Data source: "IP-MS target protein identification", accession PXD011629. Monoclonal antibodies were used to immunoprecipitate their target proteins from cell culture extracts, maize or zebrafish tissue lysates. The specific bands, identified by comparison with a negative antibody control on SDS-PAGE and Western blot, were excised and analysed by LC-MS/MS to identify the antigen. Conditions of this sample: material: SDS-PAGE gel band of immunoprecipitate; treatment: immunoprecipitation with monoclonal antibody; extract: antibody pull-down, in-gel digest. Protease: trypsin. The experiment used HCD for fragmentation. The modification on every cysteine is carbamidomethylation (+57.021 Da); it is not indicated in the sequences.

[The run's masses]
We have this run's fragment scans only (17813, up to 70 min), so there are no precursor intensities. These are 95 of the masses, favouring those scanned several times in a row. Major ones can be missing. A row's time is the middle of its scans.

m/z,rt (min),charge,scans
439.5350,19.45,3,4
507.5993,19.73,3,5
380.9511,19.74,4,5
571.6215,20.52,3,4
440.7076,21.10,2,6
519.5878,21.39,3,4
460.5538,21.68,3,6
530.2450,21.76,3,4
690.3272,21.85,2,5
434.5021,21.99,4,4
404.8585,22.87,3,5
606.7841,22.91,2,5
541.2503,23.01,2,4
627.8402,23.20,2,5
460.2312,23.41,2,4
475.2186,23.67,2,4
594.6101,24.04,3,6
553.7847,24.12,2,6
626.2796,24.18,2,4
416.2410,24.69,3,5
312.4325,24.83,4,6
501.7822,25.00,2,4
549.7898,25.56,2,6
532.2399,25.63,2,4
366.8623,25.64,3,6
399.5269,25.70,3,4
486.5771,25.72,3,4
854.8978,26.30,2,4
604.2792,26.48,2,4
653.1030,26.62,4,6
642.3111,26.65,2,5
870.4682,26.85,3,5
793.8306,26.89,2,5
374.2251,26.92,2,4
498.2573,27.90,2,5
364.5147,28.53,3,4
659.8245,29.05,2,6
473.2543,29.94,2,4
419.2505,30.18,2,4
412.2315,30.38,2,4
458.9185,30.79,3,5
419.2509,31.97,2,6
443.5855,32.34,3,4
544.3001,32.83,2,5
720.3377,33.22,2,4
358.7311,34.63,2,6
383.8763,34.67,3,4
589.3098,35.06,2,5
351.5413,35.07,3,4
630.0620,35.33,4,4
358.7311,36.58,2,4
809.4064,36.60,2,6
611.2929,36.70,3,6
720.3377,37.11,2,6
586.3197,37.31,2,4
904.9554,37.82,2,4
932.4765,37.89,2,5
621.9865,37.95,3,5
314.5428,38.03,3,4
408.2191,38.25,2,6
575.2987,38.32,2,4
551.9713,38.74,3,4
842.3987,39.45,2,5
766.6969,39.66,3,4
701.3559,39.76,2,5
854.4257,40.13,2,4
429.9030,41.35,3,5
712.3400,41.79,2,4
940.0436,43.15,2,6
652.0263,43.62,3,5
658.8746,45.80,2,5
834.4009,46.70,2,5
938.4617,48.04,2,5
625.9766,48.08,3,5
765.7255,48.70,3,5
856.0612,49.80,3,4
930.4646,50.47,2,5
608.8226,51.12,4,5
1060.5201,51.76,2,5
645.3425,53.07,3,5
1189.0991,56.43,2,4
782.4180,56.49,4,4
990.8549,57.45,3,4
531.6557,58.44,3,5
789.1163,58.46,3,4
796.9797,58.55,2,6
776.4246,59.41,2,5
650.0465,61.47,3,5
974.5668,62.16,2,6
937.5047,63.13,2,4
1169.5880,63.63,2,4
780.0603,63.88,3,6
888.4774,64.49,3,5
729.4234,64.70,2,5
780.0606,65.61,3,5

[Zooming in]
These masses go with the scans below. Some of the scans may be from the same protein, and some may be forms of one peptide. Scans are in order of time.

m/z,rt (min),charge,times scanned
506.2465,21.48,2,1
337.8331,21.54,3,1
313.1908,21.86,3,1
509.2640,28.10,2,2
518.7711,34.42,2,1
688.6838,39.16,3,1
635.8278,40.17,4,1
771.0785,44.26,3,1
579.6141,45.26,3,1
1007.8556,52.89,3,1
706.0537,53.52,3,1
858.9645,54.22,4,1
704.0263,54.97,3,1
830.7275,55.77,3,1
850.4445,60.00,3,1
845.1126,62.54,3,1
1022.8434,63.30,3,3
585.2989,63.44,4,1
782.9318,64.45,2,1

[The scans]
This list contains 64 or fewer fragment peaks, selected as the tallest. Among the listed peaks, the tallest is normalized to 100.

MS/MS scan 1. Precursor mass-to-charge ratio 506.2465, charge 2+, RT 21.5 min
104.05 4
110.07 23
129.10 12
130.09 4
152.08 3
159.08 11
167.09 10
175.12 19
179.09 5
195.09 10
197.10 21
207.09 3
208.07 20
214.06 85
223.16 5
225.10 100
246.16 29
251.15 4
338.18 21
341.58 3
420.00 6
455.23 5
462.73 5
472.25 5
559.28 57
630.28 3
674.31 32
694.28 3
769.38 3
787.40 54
Sequences that fit:
- SHLDSPEAR (prob. 99%)
Matched peaks: 110.07 -> imm(H); 175.12 -> y1; 197.10 -> a2; 207.09 -> b2-H2O; 223.16 -> int HL-CO; 225.10 -> b2; 246.16 -> y2; 251.15 -> int HL; 338.18 -> b3; 455.23 -> y4-NH3; 462.73 -> y8 2+; 472.25 -> y4; 559.28 -> y5; 674.31 -> y6; 769.38 -> y7-H2O; 787.40 -> y7

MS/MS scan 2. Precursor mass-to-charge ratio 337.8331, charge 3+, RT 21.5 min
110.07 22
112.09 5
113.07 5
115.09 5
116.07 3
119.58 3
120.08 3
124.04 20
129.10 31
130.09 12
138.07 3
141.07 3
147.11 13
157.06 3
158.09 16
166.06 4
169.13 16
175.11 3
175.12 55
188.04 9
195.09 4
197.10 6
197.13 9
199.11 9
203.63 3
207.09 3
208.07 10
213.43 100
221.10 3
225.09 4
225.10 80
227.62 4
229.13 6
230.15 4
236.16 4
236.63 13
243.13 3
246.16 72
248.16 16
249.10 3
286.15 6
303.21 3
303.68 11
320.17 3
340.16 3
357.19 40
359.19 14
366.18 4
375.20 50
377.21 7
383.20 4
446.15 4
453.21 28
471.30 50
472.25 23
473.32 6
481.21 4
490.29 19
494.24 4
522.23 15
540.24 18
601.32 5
The same neutral mass as scan 1, in a different charge state and at about the same time. Recurring here: that scan's b2, y1, y2 and y4.
Sequences that fit:
- SHLDSPEAR (prob. 99%)
Matched peaks: 110.07 -> imm(H); 112.09 -> imm(R-NH3); 158.09 -> y1-NH3; 175.12 -> y1; 197.10 -> a2; 207.09 -> b2-H2O; 225.10 -> b2; 227.62 -> y4-H2O 2+; 229.13 -> y2-NH3; 236.63 -> y4 2+; 246.16 -> y2; 320.17 -> b3-H2O; 357.19 -> y3-H2O; 366.18 -> int HLD; 375.20 -> y3; 453.21 -> b4; 472.25 -> y4; 522.23 -> b5-H2O; 540.24 -> b5

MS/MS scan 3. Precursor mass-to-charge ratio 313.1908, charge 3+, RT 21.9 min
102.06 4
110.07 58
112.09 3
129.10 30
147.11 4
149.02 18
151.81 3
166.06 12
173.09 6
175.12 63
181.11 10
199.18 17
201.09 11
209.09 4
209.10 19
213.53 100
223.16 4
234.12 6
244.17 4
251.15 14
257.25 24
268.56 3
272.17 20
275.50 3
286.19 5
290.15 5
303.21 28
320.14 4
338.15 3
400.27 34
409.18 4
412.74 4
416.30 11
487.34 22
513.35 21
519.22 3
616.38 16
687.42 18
Sequences that fit:
- LHAEAIKR (prob. 99%)
Matched peaks: 102.06 -> imm(E); 110.07 -> imm(H); 112.09 -> imm(R-NH3); 175.12 -> y1; 223.16 -> a2; 244.17 -> y4 2+; 251.15 -> b2; 275.50 -> y7 3+; 286.19 -> y2-NH3; 303.21 -> y2; 320.14 -> int HAE-H2O; 338.15 -> int HAE; 409.18 -> int HAEA; 412.74 -> y7 2+; 416.30 -> y3; 487.34 -> y4; 616.38 -> y5; 687.42 -> y6

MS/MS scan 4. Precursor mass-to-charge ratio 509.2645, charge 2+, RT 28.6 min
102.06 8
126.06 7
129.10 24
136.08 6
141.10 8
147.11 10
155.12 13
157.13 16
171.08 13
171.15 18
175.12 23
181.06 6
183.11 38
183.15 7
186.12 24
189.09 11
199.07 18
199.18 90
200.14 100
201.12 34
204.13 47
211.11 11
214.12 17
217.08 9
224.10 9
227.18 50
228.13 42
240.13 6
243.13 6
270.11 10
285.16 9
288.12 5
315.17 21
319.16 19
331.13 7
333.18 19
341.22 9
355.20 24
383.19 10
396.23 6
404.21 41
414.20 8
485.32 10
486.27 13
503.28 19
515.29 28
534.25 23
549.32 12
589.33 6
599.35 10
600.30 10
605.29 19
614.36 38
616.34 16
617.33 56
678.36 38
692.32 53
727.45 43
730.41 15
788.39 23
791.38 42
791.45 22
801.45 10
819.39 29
Sequences that fit:
- ESAINVAEGK (prob. 99%)
Matched peaks: 102.06 -> a1; 129.10 -> y1-H2O; 147.11 -> y1; 186.12 -> y2-H2O; 189.09 -> a2; 199.07 -> b2-H2O; 204.13 -> y2; 217.08 -> b2; 270.11 -> b3-H2O; 285.16 -> int NVA; 288.12 -> b3; 315.17 -> y3-H2O; 333.18 -> y3; 383.19 -> b4-H2O; 404.21 -> y4; 414.20 -> int NVAE; 503.28 -> y5; 600.30 -> y6-NH3; 617.33 -> y6; 730.41 -> y7; 801.45 -> y8

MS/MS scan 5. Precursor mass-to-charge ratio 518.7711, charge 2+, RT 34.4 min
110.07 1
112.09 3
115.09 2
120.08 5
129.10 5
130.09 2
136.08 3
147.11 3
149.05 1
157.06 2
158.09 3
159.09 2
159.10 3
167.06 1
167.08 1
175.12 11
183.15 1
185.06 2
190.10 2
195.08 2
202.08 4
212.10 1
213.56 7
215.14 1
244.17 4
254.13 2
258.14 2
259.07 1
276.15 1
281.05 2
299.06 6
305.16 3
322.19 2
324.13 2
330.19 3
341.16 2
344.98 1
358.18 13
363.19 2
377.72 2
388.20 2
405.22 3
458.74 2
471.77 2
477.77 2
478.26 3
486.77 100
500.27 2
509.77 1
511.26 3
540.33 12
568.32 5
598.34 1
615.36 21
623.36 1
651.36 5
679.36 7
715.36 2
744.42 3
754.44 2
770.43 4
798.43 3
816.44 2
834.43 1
Sequences that fit:
- SNRPIM[+15.9949]FR (prob. 99%)
Matched peaks: 112.09 -> imm(R-NH3); 120.08 -> imm(F); 158.09 -> y1-NH3; 175.12 -> y1; 185.06 -> b2-NH3; 202.08 -> b2; 305.16 -> y2-NH3; 322.19 -> y2; 330.19 -> a3; 341.16 -> b3-NH3; 358.18 -> b3; 405.22 -> y3-CH4SO; 486.77 -> p-CH4SO 2+; 509.77 -> p-H2O 2+; 540.33 -> a5; 568.32 -> b5; 615.36 -> y5-CH4SO; 651.36 -> b6-CH4SO; 679.36 -> y5; 715.36 -> b6; 798.43 -> b7-CH4SO

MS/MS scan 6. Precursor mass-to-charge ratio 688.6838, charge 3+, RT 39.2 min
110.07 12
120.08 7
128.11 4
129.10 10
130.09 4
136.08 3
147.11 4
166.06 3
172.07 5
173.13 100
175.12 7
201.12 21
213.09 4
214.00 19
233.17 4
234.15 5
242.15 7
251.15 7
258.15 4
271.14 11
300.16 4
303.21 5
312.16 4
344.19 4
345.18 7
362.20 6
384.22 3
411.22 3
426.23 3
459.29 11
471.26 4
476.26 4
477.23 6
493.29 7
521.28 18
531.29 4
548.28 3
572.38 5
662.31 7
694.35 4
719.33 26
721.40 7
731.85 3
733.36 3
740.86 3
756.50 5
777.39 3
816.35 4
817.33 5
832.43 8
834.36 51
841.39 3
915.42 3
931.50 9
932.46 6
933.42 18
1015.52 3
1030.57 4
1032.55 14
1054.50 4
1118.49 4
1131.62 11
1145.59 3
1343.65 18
Sequences that fit: unidentified
Some peaks fit a peptide that may have been co-isolated: SLGNVIHPDVVVNGGQDQSK, charge 3, m/z 688.35; its peaks: 147.11 -> y1; 201.12 -> b2; 234.15 -> y2; 258.15 -> b3; 362.20 -> y3; 471.26 -> b5; 477.23 -> y4; 662.31 -> y6; 719.33 -> y7; 721.40 -> b7; 1032.55 -> b10; 1131.62 -> b11

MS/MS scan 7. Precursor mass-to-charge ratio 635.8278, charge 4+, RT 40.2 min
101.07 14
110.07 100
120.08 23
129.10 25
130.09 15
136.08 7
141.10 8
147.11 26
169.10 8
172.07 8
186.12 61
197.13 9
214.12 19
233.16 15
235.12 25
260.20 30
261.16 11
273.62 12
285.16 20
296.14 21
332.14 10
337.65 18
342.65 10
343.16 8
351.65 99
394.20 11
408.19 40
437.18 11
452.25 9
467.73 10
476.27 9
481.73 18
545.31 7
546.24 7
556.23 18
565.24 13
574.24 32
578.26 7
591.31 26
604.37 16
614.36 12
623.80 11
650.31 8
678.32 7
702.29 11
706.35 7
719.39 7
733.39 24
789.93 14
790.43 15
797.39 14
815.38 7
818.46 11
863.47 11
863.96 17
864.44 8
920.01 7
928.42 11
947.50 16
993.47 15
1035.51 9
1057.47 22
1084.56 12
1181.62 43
Sequences that fit:
- HPDSHQLFIGNLPHEVDKSELK (prob. 99%)
Matched peaks: 101.07 -> imm(Q); 110.07 -> imm(H); 120.08 -> imm(F); 129.10 -> y1-H2O; 130.09 -> y1-NH3; 147.11 -> y1; 172.07 -> int GN; 233.16 -> int LF-CO; 235.12 -> b2; 260.20 -> y2; 261.16 -> int LF; 285.16 -> int IGN; 332.14 -> b3-H2O; 342.65 -> b6-H2O 2+; 351.65 -> b6 2+; 408.19 -> b7 2+; 437.18 -> b4; 476.27 -> y4; 481.73 -> b8 2+; 546.24 -> a5; 556.23 -> b5-H2O; 565.24 -> int PDSHQ; 574.24 -> b5; 578.26 -> int PHEVD; 591.31 -> y10 2+; 604.37 -> y5; 623.80 -> b11 2+; 678.32 -> int PDSHQL; 702.29 -> b6; 706.35 -> int PHEVDK; 719.39 -> y6; 733.39 -> y13 2+; 789.93 -> y14 2+; 790.43 -> y14 2+ iso1; 815.38 -> b7; 818.46 -> y7; 863.47 -> y15 2+; 863.96 -> y15 2+ iso1; 920.01 -> y16 2+; 947.50 -> y8; 1084.56 -> y9; 1181.62 -> y10

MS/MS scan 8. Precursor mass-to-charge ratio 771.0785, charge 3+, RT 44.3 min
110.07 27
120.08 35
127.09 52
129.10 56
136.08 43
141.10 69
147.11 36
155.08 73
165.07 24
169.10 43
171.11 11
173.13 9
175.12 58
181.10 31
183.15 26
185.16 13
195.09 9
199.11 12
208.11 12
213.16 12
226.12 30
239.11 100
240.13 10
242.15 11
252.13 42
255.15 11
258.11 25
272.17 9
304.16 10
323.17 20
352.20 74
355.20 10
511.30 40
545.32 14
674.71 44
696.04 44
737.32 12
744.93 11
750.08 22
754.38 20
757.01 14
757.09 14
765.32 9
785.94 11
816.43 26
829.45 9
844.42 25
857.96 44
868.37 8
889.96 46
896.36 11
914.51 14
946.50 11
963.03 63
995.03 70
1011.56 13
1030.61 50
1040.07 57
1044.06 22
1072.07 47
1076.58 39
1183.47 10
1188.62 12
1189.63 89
Sequences that fit:
- APGPPLGSM[+15.9949]AALRPPLEEPAAPR (prob. 90%)
Matched peaks: 141.10 -> a2; 169.10 -> b2; 175.12 -> y1; 208.11 -> b3-H2O; 226.12 -> b3; 240.13 -> int PAA; 252.13 -> int PGP; 255.15 -> y2-NH3; 272.17 -> y2; 323.17 -> b4; 355.20 -> int PLGS; 511.30 -> y5; 696.04 -> y20 3+; 857.96 -> y17-CH4SO 2+; 889.96 -> y17 2+; 914.51 -> y18-CH4SO 2+; 946.50 -> y18 2+; 963.03 -> y19-CH4SO 2+; 995.03 -> y19 2+; 1040.07 -> y21-CH4SO 2+; 1072.07 -> y21 2+; 1076.58 -> y10

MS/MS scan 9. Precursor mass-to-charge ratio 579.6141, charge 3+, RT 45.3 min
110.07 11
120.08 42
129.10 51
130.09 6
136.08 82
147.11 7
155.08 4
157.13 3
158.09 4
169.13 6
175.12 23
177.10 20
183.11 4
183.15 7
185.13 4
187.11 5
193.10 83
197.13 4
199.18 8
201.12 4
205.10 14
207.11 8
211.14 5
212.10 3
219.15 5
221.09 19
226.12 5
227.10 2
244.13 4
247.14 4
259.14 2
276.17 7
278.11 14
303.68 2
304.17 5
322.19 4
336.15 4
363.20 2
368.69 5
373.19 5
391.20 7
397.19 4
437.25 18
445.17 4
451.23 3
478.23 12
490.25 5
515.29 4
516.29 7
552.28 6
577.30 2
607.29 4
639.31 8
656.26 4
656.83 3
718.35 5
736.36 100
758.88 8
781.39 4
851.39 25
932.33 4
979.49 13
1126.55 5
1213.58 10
Sequences that fit:
- GYGFVSFKDPSDYVR (prob. 99%)
Matched peaks: 120.08 -> imm(F); 136.08 -> imm(Y); 158.09 -> y1-NH3; 175.12 -> y1; 177.10 -> int GF-CO; 187.11 -> int VS; 193.10 -> a2; 205.10 -> int GF; 219.15 -> int FV-CO; 221.09 -> b2; 244.13 -> int KD; 247.14 -> int FV; 276.17 -> int FK; 278.11 -> b3; 304.17 -> int GFV; 363.20 -> int SFK; 368.69 -> y6 2+; 391.20 -> int FKD; 437.25 -> y3; 478.23 -> int SFKD; 490.25 -> y8 2+; 552.28 -> y4; 607.29 -> y10 2+; 639.31 -> y5; 656.83 -> y11 2+; 718.35 -> y6-H2O; 736.36 -> y6; 758.88 -> y13 2+; 851.39 -> y7; 979.49 -> y8; 1126.55 -> y9; 1213.58 -> y10

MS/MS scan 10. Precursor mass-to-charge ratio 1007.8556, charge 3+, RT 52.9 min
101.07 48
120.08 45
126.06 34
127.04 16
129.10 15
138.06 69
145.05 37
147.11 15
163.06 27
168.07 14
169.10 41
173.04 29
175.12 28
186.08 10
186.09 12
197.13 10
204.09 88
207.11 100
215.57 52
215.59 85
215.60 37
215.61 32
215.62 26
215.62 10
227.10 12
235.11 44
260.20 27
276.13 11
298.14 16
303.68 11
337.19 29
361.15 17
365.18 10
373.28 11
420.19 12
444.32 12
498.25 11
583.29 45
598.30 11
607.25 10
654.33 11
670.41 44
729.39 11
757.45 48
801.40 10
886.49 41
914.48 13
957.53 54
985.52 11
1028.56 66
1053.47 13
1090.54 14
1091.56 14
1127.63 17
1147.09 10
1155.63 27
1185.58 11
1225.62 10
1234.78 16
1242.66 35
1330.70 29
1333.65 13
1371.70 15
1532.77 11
Sequences that fit:
- SFQGPVLIGSSHGGVNIEDVAAESPEAIIK (prob. 99%)
Matched peaks: 101.07 -> imm(Q); 120.08 -> imm(F); 129.10 -> y1-H2O; 147.11 -> y1; 207.11 -> a2; 235.11 -> b2; 260.20 -> y2; 298.14 -> int PEA; 373.28 -> y3; 420.19 -> b4; 444.32 -> y4; 598.30 -> b6-H2O; 670.41 -> y6; 729.39 -> b7; 757.45 -> y7; 886.49 -> y8; 957.53 -> y9; 1028.56 -> y10; 1090.54 -> y22 2+; 1127.63 -> y11; 1147.09 -> y23 2+; 1225.62 -> y12-NH3; 1242.66 -> y12; 1371.70 -> y13

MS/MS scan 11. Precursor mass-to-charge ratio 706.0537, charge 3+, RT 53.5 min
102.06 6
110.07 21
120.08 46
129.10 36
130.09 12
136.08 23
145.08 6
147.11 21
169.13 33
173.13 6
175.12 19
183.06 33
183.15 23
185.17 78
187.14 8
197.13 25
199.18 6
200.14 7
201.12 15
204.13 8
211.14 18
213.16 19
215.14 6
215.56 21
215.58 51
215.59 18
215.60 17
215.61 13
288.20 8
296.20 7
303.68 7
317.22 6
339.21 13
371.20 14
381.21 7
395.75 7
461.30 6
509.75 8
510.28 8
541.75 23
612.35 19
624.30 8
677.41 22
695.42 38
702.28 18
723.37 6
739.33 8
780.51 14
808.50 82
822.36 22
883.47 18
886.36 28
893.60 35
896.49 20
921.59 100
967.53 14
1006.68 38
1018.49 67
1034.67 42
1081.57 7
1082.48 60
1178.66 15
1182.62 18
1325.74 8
Sequences that fit:
- RPILQSLLLPVM[+15.9949]DQDYAK (prob. 99%)
Matched peaks: 129.10 -> y1-H2O; 130.09 -> y1-NH3; 136.08 -> imm(Y); 147.11 -> y1; 175.12 -> b3-H2O 2+; 200.14 -> y2-H2O; 201.12 -> y2-NH3; 339.21 -> b6-H2O 2+; 381.21 -> y3; 395.75 -> b7-H2O 2+; 461.30 -> b8 2+; 509.75 -> y9-CH4SO 2+; 541.75 -> y9 2+; 624.30 -> y5; 677.41 -> b6-H2O; 695.42 -> b6; 702.28 -> int PVM[+15.9949]DQD; 739.33 -> y6; 780.51 -> a7; 808.50 -> b7; 822.36 -> y7-CH4SO; 886.36 -> y7; 893.60 -> a8; 921.59 -> b8; 1006.68 -> a9; 1018.49 -> y9-CH4SO; 1034.67 -> b9; 1082.48 -> y9

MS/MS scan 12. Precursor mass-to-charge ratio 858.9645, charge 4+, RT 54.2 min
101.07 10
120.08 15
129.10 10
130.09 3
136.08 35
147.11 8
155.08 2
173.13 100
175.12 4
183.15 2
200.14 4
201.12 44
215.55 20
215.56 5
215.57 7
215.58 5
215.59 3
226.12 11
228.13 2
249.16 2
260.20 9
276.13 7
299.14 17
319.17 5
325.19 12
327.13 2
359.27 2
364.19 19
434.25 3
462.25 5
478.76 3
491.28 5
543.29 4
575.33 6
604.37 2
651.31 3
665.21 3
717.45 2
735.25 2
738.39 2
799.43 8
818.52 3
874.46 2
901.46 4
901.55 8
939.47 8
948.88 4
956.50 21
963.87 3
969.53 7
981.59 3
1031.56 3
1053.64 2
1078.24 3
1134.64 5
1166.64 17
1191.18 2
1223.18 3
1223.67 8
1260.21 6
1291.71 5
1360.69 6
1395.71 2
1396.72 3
Sequences that fit:
- TVYYPQVHLGTISGAGM[+15.9949]VRPTSVTPGLFQVLK (prob. 90%)
Matched peaks: 101.07 -> imm(Q); 120.08 -> imm(F); 129.10 -> y1-H2O; 130.09 -> y1-NH3; 136.08 -> imm(Y); 147.11 -> y1; 155.08 -> int PG; 173.13 -> a2; 200.14 -> int QV-CO; 201.12 -> b2; 226.12 -> int PQ; 228.13 -> int QV; 260.20 -> y2; 276.13 -> int FQ; 299.14 -> int YY-CO; 325.19 -> int PQV; 327.13 -> int YY; 359.27 -> y3; 364.19 -> b3; 462.25 -> int PQVH; 543.29 -> int PGLFQ; 575.33 -> int PQVHL; 901.55 -> y8; 969.53 -> y28 3+; 1078.24 -> y30 3+; 1134.64 -> y23-CH4SO 2+; 1166.64 -> y23 2+; 1191.18 -> y24-CH4SO 2+; 1223.18 -> y24 2+; 1291.71 -> y25 2+
Another precursor seems to contribute: AATHGLM[+15.9949]LGALQGDGPLPAELEELR, charge 3, m/z 859.11; its peaks: 175.12 -> y1; 939.47 -> b10; 956.50 -> y8; 1223.67 -> y11; 1395.71 -> y13

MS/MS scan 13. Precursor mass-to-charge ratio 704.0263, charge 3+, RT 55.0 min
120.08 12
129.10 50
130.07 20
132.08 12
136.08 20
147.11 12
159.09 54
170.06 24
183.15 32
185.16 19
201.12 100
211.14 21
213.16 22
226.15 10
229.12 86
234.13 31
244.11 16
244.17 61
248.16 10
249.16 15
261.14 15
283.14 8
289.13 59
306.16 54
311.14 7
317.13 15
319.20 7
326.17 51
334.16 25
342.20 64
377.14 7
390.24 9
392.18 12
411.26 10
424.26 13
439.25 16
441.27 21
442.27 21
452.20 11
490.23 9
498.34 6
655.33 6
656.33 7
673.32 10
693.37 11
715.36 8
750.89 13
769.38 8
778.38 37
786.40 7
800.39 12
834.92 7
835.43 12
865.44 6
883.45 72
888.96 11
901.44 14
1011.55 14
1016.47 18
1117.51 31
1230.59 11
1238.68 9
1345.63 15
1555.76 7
Sequences that fit:
- WFYIDFGGLKPAGSEPTPK (prob. 99%)
Matched peaks: 120.08 -> imm(F); 129.10 -> y1-H2O; 136.08 -> imm(Y); 147.11 -> y1; 159.09 -> imm(W); 226.15 -> y2-H2O; 244.17 -> y2; 306.16 -> a2; 334.16 -> b2; 377.14 -> int DFGG; 392.18 -> int YID; 424.26 -> y4-H2O; 442.27 -> y4; 693.37 -> y14 2+; 715.36 -> y7; 750.89 -> y15 2+; 786.40 -> y8; 865.44 -> y9-H2O; 883.45 -> y9; 888.96 -> y17 2+; 1011.55 -> y10; 1238.68 -> y13

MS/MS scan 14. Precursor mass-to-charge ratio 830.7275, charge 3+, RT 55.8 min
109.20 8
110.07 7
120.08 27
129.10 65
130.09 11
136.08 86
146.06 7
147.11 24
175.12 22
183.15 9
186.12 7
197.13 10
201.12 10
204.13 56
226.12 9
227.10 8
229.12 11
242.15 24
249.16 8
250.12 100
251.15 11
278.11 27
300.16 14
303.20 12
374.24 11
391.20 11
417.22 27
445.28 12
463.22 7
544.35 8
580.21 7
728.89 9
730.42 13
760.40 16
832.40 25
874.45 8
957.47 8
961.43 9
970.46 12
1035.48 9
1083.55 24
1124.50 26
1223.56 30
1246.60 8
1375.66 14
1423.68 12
Sequences that fit:
- NYLDAIYDVTVVYEGKDDGGQR (prob. 90%)
Matched peaks: 136.08 -> imm(Y); 175.12 -> y1; 186.12 -> int GK; 201.12 -> int VT; 229.12 -> int LD; 250.12 -> a2; 278.11 -> b2; 300.16 -> int LDA; 391.20 -> b3; 417.22 -> y4; 463.22 -> int YLDA; 832.40 -> y8; 957.47 -> y17 2+; 961.43 -> y9; 1124.50 -> y10; 1223.56 -> y11; 1423.68 -> y13

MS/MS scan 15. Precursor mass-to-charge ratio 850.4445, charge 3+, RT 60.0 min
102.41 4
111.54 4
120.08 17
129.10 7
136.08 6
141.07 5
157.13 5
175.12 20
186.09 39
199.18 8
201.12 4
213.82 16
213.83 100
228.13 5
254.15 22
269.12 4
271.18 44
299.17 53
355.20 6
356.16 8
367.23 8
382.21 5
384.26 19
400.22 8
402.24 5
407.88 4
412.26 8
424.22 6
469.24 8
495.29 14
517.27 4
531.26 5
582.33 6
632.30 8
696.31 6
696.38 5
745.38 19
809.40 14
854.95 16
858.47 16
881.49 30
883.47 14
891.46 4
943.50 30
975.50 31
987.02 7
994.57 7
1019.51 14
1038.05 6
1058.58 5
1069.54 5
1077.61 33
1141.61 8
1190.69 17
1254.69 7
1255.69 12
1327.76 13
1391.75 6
Sequences that fit:
- GGALLTSPSGPGYHIM[+15.9949]LPFITTFR (prob. 99%)
Matched peaks: 120.08 -> imm(F); 136.08 -> imm(Y); 175.12 -> y1; 186.09 -> b3; 271.18 -> a4; 299.17 -> b4; 384.26 -> a5; 412.26 -> b5; 495.29 -> b6-H2O; 582.33 -> b7-H2O; 696.38 -> y11 2+; 854.95 -> y14 2+; 881.49 -> y7; 943.50 -> y17-CH4SO 2+; 975.50 -> y17 2+; 994.57 -> y8; 1069.54 -> y19 2+; 1077.61 -> y9-CH4SO; 1141.61 -> y9; 1190.69 -> y10-CH4SO; 1254.69 -> y10; 1327.76 -> y11-CH4SO; 1391.75 -> y11

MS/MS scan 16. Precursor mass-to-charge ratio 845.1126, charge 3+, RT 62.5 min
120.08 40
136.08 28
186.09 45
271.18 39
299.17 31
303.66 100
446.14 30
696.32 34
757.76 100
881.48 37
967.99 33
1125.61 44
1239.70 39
Relative to scan 15, the neutral mass is about 16.00 Da lighter. Recurring here: scan 15's b3, b4 and y7. Shifted by that mass: scan 15's y9 to 1125.61.
Sequences that fit:
- GGALLTSPSGPGYHIMLPFITTFR (prob. 60%)
Matched peaks: 120.08 -> imm(F); 136.08 -> imm(Y); 186.09 -> b3; 271.18 -> a4; 299.17 -> b4; 881.48 -> y7; 1125.61 -> y9

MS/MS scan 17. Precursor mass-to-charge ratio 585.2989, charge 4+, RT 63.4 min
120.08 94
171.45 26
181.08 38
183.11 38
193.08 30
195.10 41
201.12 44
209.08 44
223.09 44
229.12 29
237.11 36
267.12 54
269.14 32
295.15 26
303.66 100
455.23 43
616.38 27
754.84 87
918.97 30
Sequences that fit: unassigned

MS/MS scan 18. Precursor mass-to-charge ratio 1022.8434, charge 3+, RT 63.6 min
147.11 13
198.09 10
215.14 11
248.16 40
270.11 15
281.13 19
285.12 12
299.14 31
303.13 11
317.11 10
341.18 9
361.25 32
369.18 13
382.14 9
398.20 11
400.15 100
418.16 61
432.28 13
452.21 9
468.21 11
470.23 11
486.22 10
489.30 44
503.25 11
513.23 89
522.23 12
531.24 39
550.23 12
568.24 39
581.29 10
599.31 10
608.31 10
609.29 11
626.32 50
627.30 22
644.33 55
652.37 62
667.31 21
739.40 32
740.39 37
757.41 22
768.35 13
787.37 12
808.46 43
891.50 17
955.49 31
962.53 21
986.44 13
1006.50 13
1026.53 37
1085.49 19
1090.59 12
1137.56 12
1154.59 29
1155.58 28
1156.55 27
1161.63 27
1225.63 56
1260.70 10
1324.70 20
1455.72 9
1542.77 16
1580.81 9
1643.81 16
Sequences that fit:
- DSNTILLPSNPGDVTSMVAQAM[+15.9949]GVYGALTK (prob. 99%)
Matched peaks: 147.11 -> y1; 215.14 -> int TI; 248.16 -> y2; 270.11 -> int PGD; 281.13 -> int PSN-H2O; 285.12 -> int SNT-H2O; 299.14 -> int PSN; 303.13 -> int SNT; 317.11 -> b3; 361.25 -> y3; 369.18 -> int PGDV; 400.15 -> b4-H2O; 418.16 -> b4; 432.28 -> y4; 470.23 -> int PGDVT; 489.30 -> y5; 503.25 -> a5; 513.23 -> b5-H2O; 531.24 -> b5; 568.24 -> int PSNPGD; 626.32 -> b6-H2O; 627.30 -> b6-NH3; 644.33 -> b6; 652.37 -> y6; 739.40 -> b7-H2O; 740.39 -> b7-NH3; 757.41 -> b7; 808.46 -> y8; 891.50 -> y9-CH4SO; 955.49 -> y9; 962.53 -> y10-CH4SO; 1006.50 -> y20 2+; 1026.53 -> y10; 1090.59 -> y11-CH4SO; 1137.56 -> y11-NH3; 1154.59 -> y11; 1161.63 -> y12-CH4SO; 1225.63 -> y12; 1260.70 -> y13-CH4SO; 1324.70 -> y13; 1542.77 -> y15; 1643.81 -> y16

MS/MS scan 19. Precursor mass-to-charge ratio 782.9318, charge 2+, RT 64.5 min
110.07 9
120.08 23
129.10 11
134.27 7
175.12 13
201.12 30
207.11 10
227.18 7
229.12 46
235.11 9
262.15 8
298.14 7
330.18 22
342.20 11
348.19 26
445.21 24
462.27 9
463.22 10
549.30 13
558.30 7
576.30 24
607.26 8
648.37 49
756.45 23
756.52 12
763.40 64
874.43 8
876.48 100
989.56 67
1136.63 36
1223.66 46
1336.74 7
Sequences that fit:
- IDISFLLDVSSLSR (prob. 99%)
Matched peaks: 120.08 -> imm(F); 175.12 -> y1; 201.12 -> a2; 207.11 -> int SF-CO; 227.18 -> int LL; 229.12 -> b2; 235.11 -> int SF; 262.15 -> y2; 330.18 -> int ISF-H2O; 342.20 -> b3; 348.19 -> int ISF; 462.27 -> y4; 463.22 -> int DISF; 549.30 -> y5; 558.30 -> b5-H2O; 576.30 -> b5; 648.37 -> y6; 763.40 -> y7; 876.48 -> y8; 989.56 -> y9; 1136.63 -> y10; 1223.66 -> y11; 1336.74 -> y12

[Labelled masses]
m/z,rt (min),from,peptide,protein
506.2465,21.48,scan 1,SHLDSPEAR,RBM42
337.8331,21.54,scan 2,SHLDSPEAR,RBM42
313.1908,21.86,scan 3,LHAEAIKR,MRPL40
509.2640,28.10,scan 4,ESAINVAEGK,STOML2
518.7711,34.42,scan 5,SNRPIM[+15.9949]FR,G3BP1
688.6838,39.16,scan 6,no label,-
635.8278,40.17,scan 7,HPDSHQLFIGNLPHEVDKSELK,G3BP1
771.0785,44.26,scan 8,APGPPLGSM[+15.9949]AALRPPLEEPAAPR,RBM42
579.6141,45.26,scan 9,GYGFVSFKDPSDYVR,RBM42
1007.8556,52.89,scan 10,SFQGPVLIGSSHGGVNIEDVAAESPEAIIK,SUCLA2
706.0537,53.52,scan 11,RPILQSLLLPVM[+15.9949]DQDYAK,EMC1
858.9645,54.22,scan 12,TVYYPQVHLGTISGAGM[+15.9949]VRPTSVTPGLFQVLK,SLC25A33
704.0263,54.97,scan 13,WFYIDFGGLKPAGSEPTPK,SLC25A12
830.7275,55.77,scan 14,NYLDAIYDVTVVYEGKDDGGQR,AGPAT5
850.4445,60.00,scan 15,GGALLTSPSGPGYHIM[+15.9949]LPFITTFR,ERLIN1
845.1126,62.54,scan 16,GGALLTSPSGPGYHIMLPFITTFR (uncertain),"ERLIN1, if the peptide is right"
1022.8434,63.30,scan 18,DSNTILLPSNPGDVTSMVAQAM[+15.9949]GVYGALTK,STOML2
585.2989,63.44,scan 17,no label,-
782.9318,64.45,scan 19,IDISFLLDVSSLSR,ITGA4

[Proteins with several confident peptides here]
- Scans 1, 2, 8 and 9: 3 peptides of RNA-binding protein 42 (RBM42, Q9BTD8, Homo sapiens). These scans cover residues 131-139, 213-235 and 423-437 of its 480 residues.
- Scans 4 and 18: 2 peptides of Stomatin-like protein 2, mitochondrial (STOML2, Q9UJZ1, Homo sapiens). These scans cover residues 212-221 and 292-321 of its 356 residues.
- Scans 5 and 7: 2 peptides of Ras GTPase-activating protein-binding protein 1 (G3BP1, Q13283, Homo sapiens). These scans cover residues 336-357 and 396-403 of its 466 residues.